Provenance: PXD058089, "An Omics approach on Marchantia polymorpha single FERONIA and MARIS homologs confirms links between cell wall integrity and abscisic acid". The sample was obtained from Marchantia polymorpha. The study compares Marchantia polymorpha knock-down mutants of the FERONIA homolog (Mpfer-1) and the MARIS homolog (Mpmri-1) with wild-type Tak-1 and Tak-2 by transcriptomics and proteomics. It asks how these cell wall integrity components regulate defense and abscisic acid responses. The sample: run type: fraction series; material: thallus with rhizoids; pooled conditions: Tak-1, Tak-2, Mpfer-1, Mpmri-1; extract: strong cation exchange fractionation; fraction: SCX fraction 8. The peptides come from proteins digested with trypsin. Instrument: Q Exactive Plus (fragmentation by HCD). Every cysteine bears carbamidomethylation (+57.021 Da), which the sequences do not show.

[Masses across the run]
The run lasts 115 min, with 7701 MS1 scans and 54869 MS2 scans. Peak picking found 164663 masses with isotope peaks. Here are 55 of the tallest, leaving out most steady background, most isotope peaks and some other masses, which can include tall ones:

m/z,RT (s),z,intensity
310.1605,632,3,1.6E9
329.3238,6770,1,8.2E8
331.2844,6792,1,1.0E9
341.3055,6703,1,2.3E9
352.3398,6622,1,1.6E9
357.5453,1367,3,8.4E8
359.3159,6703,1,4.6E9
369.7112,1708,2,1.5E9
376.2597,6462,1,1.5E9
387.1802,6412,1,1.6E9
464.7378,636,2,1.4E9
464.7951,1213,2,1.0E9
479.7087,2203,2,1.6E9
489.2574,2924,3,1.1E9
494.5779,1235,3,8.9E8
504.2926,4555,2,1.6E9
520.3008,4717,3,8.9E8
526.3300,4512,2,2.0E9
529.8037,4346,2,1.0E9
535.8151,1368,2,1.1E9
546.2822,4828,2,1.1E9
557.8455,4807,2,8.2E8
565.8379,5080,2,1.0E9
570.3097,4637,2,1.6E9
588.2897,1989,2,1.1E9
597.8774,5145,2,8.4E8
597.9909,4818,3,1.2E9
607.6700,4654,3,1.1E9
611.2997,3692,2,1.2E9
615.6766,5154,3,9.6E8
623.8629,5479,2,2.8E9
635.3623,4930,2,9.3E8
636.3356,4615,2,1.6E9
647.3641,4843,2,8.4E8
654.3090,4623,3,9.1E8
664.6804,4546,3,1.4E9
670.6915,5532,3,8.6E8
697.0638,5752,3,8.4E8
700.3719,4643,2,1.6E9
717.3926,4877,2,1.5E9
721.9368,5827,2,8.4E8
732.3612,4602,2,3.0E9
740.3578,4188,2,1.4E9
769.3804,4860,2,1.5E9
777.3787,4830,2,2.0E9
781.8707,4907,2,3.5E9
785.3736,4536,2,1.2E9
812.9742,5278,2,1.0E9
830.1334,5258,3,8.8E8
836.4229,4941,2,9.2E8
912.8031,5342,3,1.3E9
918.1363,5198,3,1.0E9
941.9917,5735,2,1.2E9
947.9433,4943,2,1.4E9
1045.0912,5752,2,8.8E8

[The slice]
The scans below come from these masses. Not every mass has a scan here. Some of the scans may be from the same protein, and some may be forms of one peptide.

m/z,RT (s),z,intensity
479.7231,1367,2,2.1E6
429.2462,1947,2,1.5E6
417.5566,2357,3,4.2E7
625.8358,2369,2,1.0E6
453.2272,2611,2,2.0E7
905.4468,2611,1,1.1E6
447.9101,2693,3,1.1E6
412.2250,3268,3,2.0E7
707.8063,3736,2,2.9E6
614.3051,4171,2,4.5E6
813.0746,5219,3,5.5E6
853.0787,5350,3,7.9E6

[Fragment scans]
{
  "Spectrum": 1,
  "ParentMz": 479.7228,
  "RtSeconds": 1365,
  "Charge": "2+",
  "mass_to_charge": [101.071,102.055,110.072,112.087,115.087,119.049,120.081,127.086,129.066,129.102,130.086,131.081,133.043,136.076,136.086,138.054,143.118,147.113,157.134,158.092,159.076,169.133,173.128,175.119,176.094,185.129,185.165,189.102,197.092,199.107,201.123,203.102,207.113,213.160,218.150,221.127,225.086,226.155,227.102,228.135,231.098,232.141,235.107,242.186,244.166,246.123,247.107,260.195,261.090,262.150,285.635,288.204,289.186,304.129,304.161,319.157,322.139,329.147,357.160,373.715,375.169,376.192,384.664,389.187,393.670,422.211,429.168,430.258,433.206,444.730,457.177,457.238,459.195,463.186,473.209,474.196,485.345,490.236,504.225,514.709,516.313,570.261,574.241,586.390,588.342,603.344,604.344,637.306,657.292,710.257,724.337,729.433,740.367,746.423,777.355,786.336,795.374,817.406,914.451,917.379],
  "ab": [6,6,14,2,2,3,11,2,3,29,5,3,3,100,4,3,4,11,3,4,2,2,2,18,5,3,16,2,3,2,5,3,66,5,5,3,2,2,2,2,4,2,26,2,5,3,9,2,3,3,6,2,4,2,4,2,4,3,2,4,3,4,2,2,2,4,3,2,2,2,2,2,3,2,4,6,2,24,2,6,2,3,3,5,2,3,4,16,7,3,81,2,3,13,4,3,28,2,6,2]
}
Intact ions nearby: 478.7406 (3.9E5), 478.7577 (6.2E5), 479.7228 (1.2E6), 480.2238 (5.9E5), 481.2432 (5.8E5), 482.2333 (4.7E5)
Peak annotations:
  112.09 Imm-R-NH3
  120.08 Imm-F
  131.08 AS-CO internal
  136.08 Imm-Y
  158.09 y1-NH3
  159.08 AS internal
  175.12 y1
  207.11 a2
  235.11 b2
  262.15 y2
  304.13 b3-H2O
  319.16 y5^2+
  322.14 b3
  376.19 y3
  389.19 y7-H2O^2+
  473.21 y4-NH3
  490.24 y4
  637.31 y5
  724.34 y6
  795.37 y7
Peptide: YASFNNSR, probability 99%
Source protein: Photosystem II protein D1 (psbA, P06402)

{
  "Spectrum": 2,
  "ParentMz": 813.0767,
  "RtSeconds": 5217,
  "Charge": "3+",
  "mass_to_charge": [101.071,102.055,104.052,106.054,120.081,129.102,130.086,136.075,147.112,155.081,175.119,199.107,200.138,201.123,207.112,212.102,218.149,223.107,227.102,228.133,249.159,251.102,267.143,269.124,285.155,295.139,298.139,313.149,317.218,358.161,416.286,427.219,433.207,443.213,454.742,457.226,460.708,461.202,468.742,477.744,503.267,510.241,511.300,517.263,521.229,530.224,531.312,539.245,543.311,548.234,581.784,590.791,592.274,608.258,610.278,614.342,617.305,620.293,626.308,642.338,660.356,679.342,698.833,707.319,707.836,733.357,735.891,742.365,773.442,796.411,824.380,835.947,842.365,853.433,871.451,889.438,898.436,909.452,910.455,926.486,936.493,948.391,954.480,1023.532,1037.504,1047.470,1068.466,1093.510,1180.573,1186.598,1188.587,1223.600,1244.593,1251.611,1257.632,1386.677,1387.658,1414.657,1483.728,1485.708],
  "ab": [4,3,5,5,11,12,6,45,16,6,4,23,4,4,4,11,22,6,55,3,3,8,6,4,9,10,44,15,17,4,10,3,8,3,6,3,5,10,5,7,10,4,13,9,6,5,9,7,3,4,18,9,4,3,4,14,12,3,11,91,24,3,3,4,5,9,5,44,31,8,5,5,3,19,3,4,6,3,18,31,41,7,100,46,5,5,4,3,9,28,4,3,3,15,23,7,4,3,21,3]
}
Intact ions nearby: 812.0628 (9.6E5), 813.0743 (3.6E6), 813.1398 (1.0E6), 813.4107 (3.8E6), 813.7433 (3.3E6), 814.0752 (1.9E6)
Peak annotations:
  102.06 Imm-E
  104.05 Imm-M
  129.10 y1-H2O
  130.09 y1-NH3
  136.08 Imm-Y
  147.11 y1
  155.08 GP internal
  199.11 TP internal
  200.14 y2-H2O
  201.12 y2-NH3
  212.10 PGG internal
  218.15 y2
  223.11 YS-CO internal
  227.10 PE internal
  251.10 YS internal
  298.14 PEA internal
  313.15 PGGT internal
  317.22 y3
  358.16 IED internal
  416.29 y4
  427.22 b9^2+
  443.21 EDVV internal
  457.23 IEDV internal
  461.20 PEAY internal
  468.74 b10-H2O^2+
  477.74 b10^2+
  503.27 y9-H2O^2+
  511.30 b5
  517.26 b11-H2O^2+
  531.31 y5
  539.25 PGGTPE internal
  548.23 PEAYS internal
  581.78 b12-H2O^2+
  590.79 b12^2+
  614.34 a6
  617.31 b13-H2O^2+
  626.31 b13^2+
  642.34 b6
  660.36 y6
  698.83 b14-H2O^2+
  707.84 b14^2+
  733.36 y13-H2O^2+
  742.37 y13^2+
  773.44 y7
  796.41 b8
  824.38 b16-NH3^2+
  853.43 b9
  889.44 b17^2+
  898.44 y17^2+
  926.49 a10
  936.49 y8
  954.48 b10
  1023.53 y9
  1180.57 b12
  1186.60 y10
  1251.61 b13
  1257.63 y11
  1386.68 y12
  1483.73 y13
Peptide: RGPSLMPGGTPEAYSYIEDVVAK, probability 99%
Source protein: 6-phosphogluconate dehydrogenase, decarboxylating (Mp_6g16320, A0AAF6BSN3)

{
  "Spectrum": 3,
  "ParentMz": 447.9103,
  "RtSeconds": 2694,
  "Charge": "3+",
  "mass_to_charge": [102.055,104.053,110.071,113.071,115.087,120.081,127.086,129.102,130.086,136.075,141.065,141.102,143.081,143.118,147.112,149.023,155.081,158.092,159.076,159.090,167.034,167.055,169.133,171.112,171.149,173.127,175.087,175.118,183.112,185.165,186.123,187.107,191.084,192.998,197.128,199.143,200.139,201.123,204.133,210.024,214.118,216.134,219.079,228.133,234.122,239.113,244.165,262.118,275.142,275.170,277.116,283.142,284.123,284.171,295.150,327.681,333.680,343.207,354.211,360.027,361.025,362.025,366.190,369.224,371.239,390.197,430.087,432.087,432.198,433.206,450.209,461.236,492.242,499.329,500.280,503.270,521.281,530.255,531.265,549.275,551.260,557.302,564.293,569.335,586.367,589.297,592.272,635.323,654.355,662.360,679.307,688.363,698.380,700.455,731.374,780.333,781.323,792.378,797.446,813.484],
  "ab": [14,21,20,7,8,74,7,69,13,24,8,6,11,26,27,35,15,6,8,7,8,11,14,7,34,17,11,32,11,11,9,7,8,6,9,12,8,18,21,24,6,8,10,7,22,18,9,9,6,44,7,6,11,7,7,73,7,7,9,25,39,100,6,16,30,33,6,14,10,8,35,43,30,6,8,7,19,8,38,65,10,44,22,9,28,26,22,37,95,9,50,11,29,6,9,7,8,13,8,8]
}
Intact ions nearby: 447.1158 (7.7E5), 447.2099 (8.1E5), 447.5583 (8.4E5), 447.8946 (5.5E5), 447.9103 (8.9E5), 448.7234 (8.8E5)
Peak annotations:
  102.06 Imm-E
  120.08 Imm-F
  158.09 y1-NH3
  175.12 y1
  186.12 y3^2+
  216.13 b2
  284.12 PGE internal
  295.15 b5^2+
  327.68 y6^2+
  354.21 y3-NH3
  371.24 y3
  492.24 b4
  500.28 y4
  557.30 y5
  589.30 b5
  654.36 y6
  688.36 b6
Peptide: SKFEPVPGEPVR, probability 99%
Source protein: Uncharacterized protein (AXG93_4123s1100, A0A176WLS8)

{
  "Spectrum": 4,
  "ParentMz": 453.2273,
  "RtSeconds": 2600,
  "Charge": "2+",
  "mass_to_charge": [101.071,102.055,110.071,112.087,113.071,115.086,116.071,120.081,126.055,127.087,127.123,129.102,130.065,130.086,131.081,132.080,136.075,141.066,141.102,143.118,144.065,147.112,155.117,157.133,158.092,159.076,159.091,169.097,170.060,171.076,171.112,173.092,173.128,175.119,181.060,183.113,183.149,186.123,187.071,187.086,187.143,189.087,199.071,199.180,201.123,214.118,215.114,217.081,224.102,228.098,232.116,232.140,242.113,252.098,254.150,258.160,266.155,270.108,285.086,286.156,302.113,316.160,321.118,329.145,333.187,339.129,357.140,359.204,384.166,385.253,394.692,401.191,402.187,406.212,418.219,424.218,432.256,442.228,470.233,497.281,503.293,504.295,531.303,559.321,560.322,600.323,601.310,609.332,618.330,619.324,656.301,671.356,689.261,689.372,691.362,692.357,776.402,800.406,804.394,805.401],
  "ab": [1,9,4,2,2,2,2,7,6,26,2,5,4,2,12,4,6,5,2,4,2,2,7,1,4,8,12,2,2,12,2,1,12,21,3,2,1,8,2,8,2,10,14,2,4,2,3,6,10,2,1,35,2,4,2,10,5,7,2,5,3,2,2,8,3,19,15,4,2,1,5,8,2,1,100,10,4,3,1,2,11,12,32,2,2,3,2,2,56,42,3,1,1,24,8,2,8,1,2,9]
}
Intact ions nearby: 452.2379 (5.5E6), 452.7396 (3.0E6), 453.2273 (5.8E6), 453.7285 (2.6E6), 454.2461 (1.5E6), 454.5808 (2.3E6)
Peak annotations:
  102.06 a1
  112.09 Imm-R-NH3
  131.08 SA-CO internal
  141.07 SA-H2O internal
  158.09 y1-NH3
  159.08 SA internal
  159.09 Imm-W
  173.13 SI-CO internal
  175.12 y1
  183.11 SI-H2O internal
  189.09 a2
  199.07 b2-H2O
  201.12 SI internal
  215.11 y2-NH3
  217.08 b2
  232.14 y2
  266.16 y4^2+
  270.11 b3-H2O
  357.14 b4-H2O
  401.19 y3-NH3
  418.22 y3
  531.30 y4
  600.32 y5-H2O
  601.31 y5-NH3
  618.33 y5
  656.30 b6-H2O
  671.36 y6-H2O
  689.37 y6
  776.40 y7
Peptide: ESASIWGR, probability 99%
Source protein: Photosystem II protein D1 (psbA, P06402)
Further peaks fit a co-eluting peptide: VWDAVTGR (2+), giving b2 286.16, y3 333.19, y4 432.26, y5 503.29, y7 804.39

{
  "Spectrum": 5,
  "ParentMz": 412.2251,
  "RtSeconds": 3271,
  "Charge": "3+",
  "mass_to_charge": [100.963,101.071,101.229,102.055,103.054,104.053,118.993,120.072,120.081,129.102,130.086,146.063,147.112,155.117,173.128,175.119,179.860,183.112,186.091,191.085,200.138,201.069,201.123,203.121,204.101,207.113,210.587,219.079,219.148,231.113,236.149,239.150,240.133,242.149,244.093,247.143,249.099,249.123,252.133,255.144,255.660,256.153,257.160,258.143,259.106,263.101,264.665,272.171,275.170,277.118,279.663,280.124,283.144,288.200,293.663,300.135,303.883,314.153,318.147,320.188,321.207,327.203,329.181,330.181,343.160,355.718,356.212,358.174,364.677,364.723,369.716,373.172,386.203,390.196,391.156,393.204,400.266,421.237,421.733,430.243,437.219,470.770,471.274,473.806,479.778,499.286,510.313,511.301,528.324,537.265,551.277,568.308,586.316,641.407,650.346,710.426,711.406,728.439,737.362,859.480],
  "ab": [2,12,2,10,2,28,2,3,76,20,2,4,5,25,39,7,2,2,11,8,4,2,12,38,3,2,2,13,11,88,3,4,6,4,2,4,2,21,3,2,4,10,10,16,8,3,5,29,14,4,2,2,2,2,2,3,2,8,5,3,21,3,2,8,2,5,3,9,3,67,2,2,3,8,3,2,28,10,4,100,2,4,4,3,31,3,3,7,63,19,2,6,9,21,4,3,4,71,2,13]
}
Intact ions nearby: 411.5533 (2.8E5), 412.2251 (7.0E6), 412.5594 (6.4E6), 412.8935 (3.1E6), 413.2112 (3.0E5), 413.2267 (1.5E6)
Peak annotations:
  101.07 Imm-Q
  102.06 a1
  104.05 Imm-M
  120.08 Imm-F
  173.13 SI-CO internal
  175.12 y1
  183.11 SI-H2O internal
  191.09 MS-CO internal
  201.07 MS-H2O internal
  201.12 SI internal
  219.08 MS internal
  219.15 FV-CO internal
  242.15 IQ internal
  247.14 FV internal
  249.12 a2
  255.14 y2-NH3
  256.15 y4-NH3^2+
  259.11 b2-H2O
  264.67 y4^2+
  272.17 y2
  277.12 b2
  300.14 VMS-H2O internal
  318.15 VMS internal
  320.19 y8^3+
  321.21 y5^2+
  329.18 SIQ internal
  355.72 y6-H2O^2+
  356.21 y6-NH3^2+
  358.17 b3-H2O
  364.72 y6^2+
  400.27 y3
  421.24 y7-H2O^2+
  421.73 y7-NH3^2+
  430.24 y7^2+
  470.77 y8-H2O^2+
  471.27 y8-H2O^2+ isotope
  479.78 y8^2+
  510.31 y4-H2O
  511.30 y4-NH3
  528.32 y4
  641.41 y5
  710.43 y6-H2O
  711.41 y6-NH3
  728.44 y6
  859.48 y7
Peptide: EFVMSIQKPR, probability 99%
Source protein: 6-phosphogluconate dehydrogenase, decarboxylating (Mp_6g16320, A0AAF6BSN3)
Further peaks fit a co-eluting peptide: AKGELSIFDQK (3+), giving y1 147.11, b2 200.14, b3 257.16, y2 275.17, b4 386.20, y3 390.20, b5 499.29, y4 537.27, b6 586.32, y5 650.35

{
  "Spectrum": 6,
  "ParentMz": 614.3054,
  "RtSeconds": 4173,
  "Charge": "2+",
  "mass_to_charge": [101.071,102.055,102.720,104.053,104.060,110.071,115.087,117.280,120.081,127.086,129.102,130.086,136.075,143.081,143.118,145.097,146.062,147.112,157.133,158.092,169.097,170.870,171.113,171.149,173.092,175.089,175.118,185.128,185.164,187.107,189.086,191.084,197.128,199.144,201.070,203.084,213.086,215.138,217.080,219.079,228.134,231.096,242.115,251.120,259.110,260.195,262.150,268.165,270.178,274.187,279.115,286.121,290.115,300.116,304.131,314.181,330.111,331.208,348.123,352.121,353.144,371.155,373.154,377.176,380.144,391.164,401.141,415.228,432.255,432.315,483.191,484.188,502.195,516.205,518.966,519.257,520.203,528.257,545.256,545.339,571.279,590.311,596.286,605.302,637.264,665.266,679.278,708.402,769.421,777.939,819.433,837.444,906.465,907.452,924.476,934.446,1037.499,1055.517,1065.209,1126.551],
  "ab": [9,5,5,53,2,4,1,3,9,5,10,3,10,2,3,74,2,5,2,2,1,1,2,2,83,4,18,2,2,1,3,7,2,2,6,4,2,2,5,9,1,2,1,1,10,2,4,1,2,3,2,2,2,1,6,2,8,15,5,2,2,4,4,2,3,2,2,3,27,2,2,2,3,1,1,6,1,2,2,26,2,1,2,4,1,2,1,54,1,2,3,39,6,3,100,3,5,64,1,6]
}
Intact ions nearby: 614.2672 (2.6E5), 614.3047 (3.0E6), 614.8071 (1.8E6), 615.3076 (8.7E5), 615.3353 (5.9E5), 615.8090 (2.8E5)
Peak annotations:
  102.06 Imm-E
  104.05 Imm-M
  136.08 Imm-Y
  145.10 a2
  158.09 y1-NH3
  173.09 b2
  175.09 AM-CO internal
  175.12 y1
  189.09 SE-CO internal
  191.08 MS-CO internal
  197.13 LT-H2O internal
  201.07 MS-H2O internal
  203.08 AM internal
  215.14 LT internal
  217.08 SE internal
  219.08 MS internal
  274.19 y2
  286.12 b3-H2O
  290.12 AMS internal
  304.13 b3
  314.18 y3-NH3
  330.11 MSE-H2O internal
  331.21 y3
  348.12 MSE internal
  373.15 b4-H2O
  380.14 SEY internal
  391.16 b4
  415.23 y4-NH3
  432.26 y4
  502.20 b5-H2O
  519.26 y9-H2O^2+
  520.20 b5
  528.26 y9^2+
  545.34 y5
  605.30 p-H2O^2+
  708.40 y6
  819.43 y7-H2O
  837.44 y7
  906.47 y8-H2O
  907.45 y8-NH3
  924.48 y8
  1037.50 y9-H2O
  1055.52 y9
  1126.55 y10
Peptide: TAMSEYLTGVR, probability 99%
Source protein: Fe2OG dioxygenase domain-containing protein (AXG93_1200s1050, A0A176WLI5)

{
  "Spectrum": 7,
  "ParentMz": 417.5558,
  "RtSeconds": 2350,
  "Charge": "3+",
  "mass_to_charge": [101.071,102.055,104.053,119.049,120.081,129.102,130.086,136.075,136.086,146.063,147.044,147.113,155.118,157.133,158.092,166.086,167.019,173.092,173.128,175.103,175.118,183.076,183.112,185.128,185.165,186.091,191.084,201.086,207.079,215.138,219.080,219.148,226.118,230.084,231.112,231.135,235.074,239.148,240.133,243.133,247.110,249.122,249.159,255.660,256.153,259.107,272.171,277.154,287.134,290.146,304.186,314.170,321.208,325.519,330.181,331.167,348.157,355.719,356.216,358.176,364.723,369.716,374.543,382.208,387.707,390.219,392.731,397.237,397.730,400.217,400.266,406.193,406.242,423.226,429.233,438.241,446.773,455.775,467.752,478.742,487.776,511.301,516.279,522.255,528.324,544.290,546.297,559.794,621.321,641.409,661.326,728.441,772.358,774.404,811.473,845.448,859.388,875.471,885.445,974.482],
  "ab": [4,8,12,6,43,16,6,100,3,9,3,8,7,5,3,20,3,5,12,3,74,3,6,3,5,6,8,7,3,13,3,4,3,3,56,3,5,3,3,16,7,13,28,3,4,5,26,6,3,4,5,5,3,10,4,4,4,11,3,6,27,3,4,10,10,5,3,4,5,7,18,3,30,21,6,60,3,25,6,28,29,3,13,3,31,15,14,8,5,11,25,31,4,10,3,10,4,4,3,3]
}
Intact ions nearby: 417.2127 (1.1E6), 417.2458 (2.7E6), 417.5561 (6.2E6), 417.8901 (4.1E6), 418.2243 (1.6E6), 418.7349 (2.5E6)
Relative to scan 5, this peptide measures about 15.99 Da heavier. The peaks in common include that scan's y1, y2, y3, y4, y5, y5^2+, y6 and y6^2+. Moved by the same mass, divided by the ion's charge: that scan's y7 to 875.47, y7^2+ to 438.24, y8^2+ to 487.78, y8^3+ to 325.52.
Peak annotations:
  101.07 Imm-Q
  102.06 a1
  104.05 Imm-M
  120.08 Imm-F
  158.09 y1-NH3
  175.12 y1
  249.12 a2
  256.15 y4-NH3^2+
  259.11 b2-H2O
  272.17 y2
  321.21 y5^2+
  325.52 y8^3+
  348.16 M[+15.9949]SI internal
  355.72 y6-H2O^2+
  358.18 b3-H2O
  364.72 y6^2+
  374.54 y9^3+
  400.27 y3
  406.24 y7-CH4SO^2+
  429.23 y7-H2O^2+
  438.24 y7^2+
  455.78 y8-CH4SO^2+
  487.78 y8^2+
  511.30 y4-NH3
  528.32 y4
  641.41 y5
  728.44 y6
  811.47 y7-CH4SO
  875.47 y7
Peptide: EFVM[+15.9949]SIQKPR, probability 99%
Source protein: 6-phosphogluconate dehydrogenase, decarboxylating (Mp_6g16320, A0AAF6BSN3)

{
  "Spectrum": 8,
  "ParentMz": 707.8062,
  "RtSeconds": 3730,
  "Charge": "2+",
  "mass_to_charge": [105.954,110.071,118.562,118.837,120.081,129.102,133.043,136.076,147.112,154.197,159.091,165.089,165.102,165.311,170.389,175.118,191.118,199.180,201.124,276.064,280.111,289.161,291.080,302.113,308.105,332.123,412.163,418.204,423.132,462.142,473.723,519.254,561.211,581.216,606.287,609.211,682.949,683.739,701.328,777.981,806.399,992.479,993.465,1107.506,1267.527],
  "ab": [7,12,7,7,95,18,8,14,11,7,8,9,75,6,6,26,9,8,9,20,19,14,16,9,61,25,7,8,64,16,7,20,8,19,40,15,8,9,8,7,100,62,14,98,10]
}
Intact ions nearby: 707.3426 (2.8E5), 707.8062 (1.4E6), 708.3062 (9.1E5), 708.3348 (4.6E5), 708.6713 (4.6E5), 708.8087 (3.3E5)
Peak annotations:
  120.08 Imm-F
  133.04 Imm-C(cam)
  159.09 Imm-W
  175.12 y1
  201.12 VT internal
  276.06 CD internal
  280.11 a2
  289.16 y2
  302.11 DW internal
  308.11 b2
  418.20 y3
  423.13 b3
  462.14 CDW internal
  519.25 y4
  561.21 CDWV internal
  581.22 a4
  606.29 y5
  609.21 b4
  806.40 y7
  992.48 y8
  1107.51 y9
  1267.53 y10
Peptide: FCDWVTSTENR, probability 99%
Source protein: Photosystem II protein D1 (psbA, P06402)

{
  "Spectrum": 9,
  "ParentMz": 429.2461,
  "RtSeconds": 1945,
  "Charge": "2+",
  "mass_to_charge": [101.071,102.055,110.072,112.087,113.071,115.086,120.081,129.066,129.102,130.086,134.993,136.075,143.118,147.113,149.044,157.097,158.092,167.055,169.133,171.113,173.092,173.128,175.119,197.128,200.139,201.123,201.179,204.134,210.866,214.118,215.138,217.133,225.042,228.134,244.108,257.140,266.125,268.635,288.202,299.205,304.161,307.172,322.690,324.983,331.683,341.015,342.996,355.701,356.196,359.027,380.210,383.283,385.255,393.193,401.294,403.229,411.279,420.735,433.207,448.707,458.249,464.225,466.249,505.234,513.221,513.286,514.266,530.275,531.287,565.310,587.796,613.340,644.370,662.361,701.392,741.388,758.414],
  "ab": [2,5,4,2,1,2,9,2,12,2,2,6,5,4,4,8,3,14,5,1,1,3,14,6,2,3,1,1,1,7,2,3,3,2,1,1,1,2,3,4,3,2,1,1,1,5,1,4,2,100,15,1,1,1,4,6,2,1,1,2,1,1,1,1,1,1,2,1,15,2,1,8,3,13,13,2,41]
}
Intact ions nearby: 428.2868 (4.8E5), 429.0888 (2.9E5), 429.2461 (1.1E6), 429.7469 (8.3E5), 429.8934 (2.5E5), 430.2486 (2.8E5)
Peak annotations:
  101.07 Imm-Q
  102.06 Imm-E
  112.09 Imm-R-NH3
  129.10 a2
  157.10 b2
  158.09 y1-NH3
  175.12 y1
  214.12 b3
  228.13 GGL internal
  257.14 y4-H2O^2+
  304.16 y2
  322.69 y5^2+
  403.23 y3
  420.74 p-NH3^2+
  514.27 y4-NH3
  531.29 y4
  644.37 y5
  701.39 y6
  741.39 y7-NH3
  758.41 y7
Peptide: VGGLQVER, probability 99%
Source protein: Fe2OG dioxygenase domain-containing protein (AXG93_1200s1050, A0A176WLI5)

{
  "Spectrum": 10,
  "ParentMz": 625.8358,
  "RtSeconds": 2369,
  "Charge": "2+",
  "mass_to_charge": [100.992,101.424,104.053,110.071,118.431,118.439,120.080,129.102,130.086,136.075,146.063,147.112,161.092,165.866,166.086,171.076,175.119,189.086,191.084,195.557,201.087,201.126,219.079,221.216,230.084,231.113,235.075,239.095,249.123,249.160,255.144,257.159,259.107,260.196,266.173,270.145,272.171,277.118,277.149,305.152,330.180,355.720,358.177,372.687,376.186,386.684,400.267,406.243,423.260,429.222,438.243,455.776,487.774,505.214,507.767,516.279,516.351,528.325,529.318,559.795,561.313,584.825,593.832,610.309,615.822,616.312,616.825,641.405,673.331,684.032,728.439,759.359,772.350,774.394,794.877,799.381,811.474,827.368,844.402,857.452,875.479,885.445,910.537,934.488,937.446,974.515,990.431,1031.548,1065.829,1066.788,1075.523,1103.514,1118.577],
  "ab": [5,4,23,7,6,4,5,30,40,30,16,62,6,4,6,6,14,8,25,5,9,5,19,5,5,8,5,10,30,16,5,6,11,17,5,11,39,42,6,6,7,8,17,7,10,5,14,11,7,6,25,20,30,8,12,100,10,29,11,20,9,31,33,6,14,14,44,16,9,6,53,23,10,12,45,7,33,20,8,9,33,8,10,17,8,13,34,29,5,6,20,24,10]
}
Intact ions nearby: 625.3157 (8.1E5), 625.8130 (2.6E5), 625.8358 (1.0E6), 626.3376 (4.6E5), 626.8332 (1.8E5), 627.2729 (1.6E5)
The same neutral mass as scan 7, in a different charge state and at about the same time. The peaks in common include scan 7's y2, y3, y4, y5, y6, y7, y7^2+ and y8^2+.
Peak annotations:
  104.05 Imm-M
  120.08 Imm-F
  175.12 y1
  249.12 a2
  255.14 y2-NH3
  259.11 b2-H2O
  272.17 y2
  277.12 b2
  355.72 y6-H2O^2+
  358.18 b3-H2O
  376.19 b3
  400.27 y3
  406.24 y7-CH4SO^2+
  438.24 y7^2+
  455.78 y8-CH4SO^2+
  487.77 y8^2+
  505.21 b4-H2O
  528.33 y4
  561.31 y9^2+
  593.83 p-CH4SO^2+
  616.83 p-H2O^2+
  641.41 y5
  728.44 y6
  811.47 y7-CH4SO
  875.48 y7
Peptide: EFVM[+15.9949]SIQKPR, probability 90%
Source protein: 6-phosphogluconate dehydrogenase, decarboxylating (Mp_6g16320, A0AAF6BSN3)
Further peaks fit a co-eluting peptide: MSPPREEYIK (2+), giving y1 147.11, b2 219.08, y2 260.20, y3 423.26, b7 827.37, b8 990.43, y8 1031.55, b9 1103.51, y9 1118.58

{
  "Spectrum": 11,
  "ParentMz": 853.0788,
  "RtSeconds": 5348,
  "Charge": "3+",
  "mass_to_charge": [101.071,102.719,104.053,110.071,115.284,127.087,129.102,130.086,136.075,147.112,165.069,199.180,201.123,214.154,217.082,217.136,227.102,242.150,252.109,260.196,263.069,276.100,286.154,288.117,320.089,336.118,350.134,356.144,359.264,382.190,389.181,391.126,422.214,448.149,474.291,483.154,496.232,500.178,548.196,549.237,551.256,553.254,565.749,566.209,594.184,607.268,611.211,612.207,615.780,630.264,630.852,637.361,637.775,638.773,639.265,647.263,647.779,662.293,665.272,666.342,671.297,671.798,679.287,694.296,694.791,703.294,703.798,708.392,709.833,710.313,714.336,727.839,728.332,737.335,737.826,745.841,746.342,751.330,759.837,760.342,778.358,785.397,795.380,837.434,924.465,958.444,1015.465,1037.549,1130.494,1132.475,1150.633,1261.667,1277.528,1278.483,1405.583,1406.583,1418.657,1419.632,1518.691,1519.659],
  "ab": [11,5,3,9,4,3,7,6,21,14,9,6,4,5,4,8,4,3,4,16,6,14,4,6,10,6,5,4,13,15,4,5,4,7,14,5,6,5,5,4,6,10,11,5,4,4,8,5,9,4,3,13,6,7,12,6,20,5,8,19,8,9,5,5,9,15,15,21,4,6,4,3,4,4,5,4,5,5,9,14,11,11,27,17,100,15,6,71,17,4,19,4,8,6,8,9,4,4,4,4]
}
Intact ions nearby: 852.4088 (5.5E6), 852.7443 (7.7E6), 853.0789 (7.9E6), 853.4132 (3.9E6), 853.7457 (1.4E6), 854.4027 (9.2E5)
Peak annotations:
  101.07 Imm-Q
  104.05 Imm-M
  110.07 Imm-H
  129.10 y1-H2O
  130.09 y1-NH3
  136.08 Imm-Y
  147.11 y1
  201.12 IS internal
  214.15 QL-CO internal
  217.08 SE internal
  217.14 a2
  242.15 QL internal
  252.11 HN internal
  260.20 y2
  263.07 DM[+15.9949] internal
  276.10 M[+15.9949]Q internal
  288.12 SEA internal
  320.09 GDM[+15.9949] internal
  336.12 YGD internal
  350.13 EYG internal
  359.26 y3
  382.19 b3
  391.13 DM[+15.9949]Q internal
  422.21 IHNG internal
  448.15 GDM[+15.9949]Q internal
  474.29 y4
  483.15 YGDM[+15.9949] internal
  496.23 b4
  553.25 b5
  565.75 b10^2+
  630.26 b11-H2O^2+
  639.27 b11^2+
  666.34 b6
  694.30 b12-H2O^2+
  694.79 b12-H2O^2+ isotope
  703.29 b12^2+
  703.80 b12^2+ isotope
  708.39 y6
  751.33 b13-NH3^2+
  759.84 b13^2+
  760.34 b13^2+ isotope
  778.36 b7-NH3
  795.38 b7
  837.43 y7
  924.47 y8
  958.44 b8
  1015.47 b9
  1037.55 y9
  1130.49 b10
  1150.63 y10
  1261.67 y11-NH3
  1277.53 b11
  1405.58 b12
  1406.58 b12 isotope
Peptide: MIHNGIEYGDM[+15.9949]QLISEAYDVLK via the M+2 peak, probability 99%
Source protein: 6-phosphogluconate dehydrogenase, decarboxylating (Mp_6g16320, A0AAF6BSN3)

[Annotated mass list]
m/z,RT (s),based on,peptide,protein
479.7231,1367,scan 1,YASFNNSR,psbA
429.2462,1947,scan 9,VGGLQVER,Fe2OG dioxygenase domain-containing protein (A0A176WLI5)
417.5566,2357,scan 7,EFVM[+15.9949]SIQKPR,"6-phosphogluconate dehydrogenase, decarboxylating (A0AAF6BSN3)"
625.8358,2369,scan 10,EFVM[+15.9949]SIQKPR,"6-phosphogluconate dehydrogenase, decarboxylating (A0AAF6BSN3)"
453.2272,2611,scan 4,ESASIWGR,psbA
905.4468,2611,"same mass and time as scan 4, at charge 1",ESASIWGR,psbA
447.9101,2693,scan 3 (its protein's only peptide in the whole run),SKFEPVPGEPVR,Uncharacterized protein (A0A176WLS8) (rests on one peptide)
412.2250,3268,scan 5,EFVMSIQKPR,"6-phosphogluconate dehydrogenase, decarboxylating (A0AAF6BSN3)"
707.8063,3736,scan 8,FCDWVTSTENR,psbA
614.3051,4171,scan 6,TAMSEYLTGVR,Fe2OG dioxygenase domain-containing protein (A0A176WLI5)
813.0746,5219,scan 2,RGPSLMPGGTPEAYSYIEDVVAK,"6-phosphogluconate dehydrogenase, decarboxylating (A0AAF6BSN3)"
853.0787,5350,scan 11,MIHNGIEYGDM[+15.9949]QLISEAYDVLK via the M+2 peak,"6-phosphogluconate dehydrogenase, decarboxylating (A0AAF6BSN3)"

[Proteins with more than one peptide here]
- Scans 1, 4 and 8: 3 peptides of Photosystem II protein D1 (psbA, P06402). These scans cover residues 9-27 and 262-269 of its 353 residues.
- Scans 2, 5, 7, 10 and 11: 3 peptides of 6-phosphogluconate dehydrogenase, decarboxylating (Mp_6g16320, A0AAF6BSN3). These scans cover residues 65-74, 142-164 and 189-210 of its 492 residues.
- Scans 6 and 9: 2 peptides of Fe2OG dioxygenase domain-containing protein (AXG93_1200s1050, A0A176WLI5). These scans cover residues 180-190 and 257-264 of its 375 residues.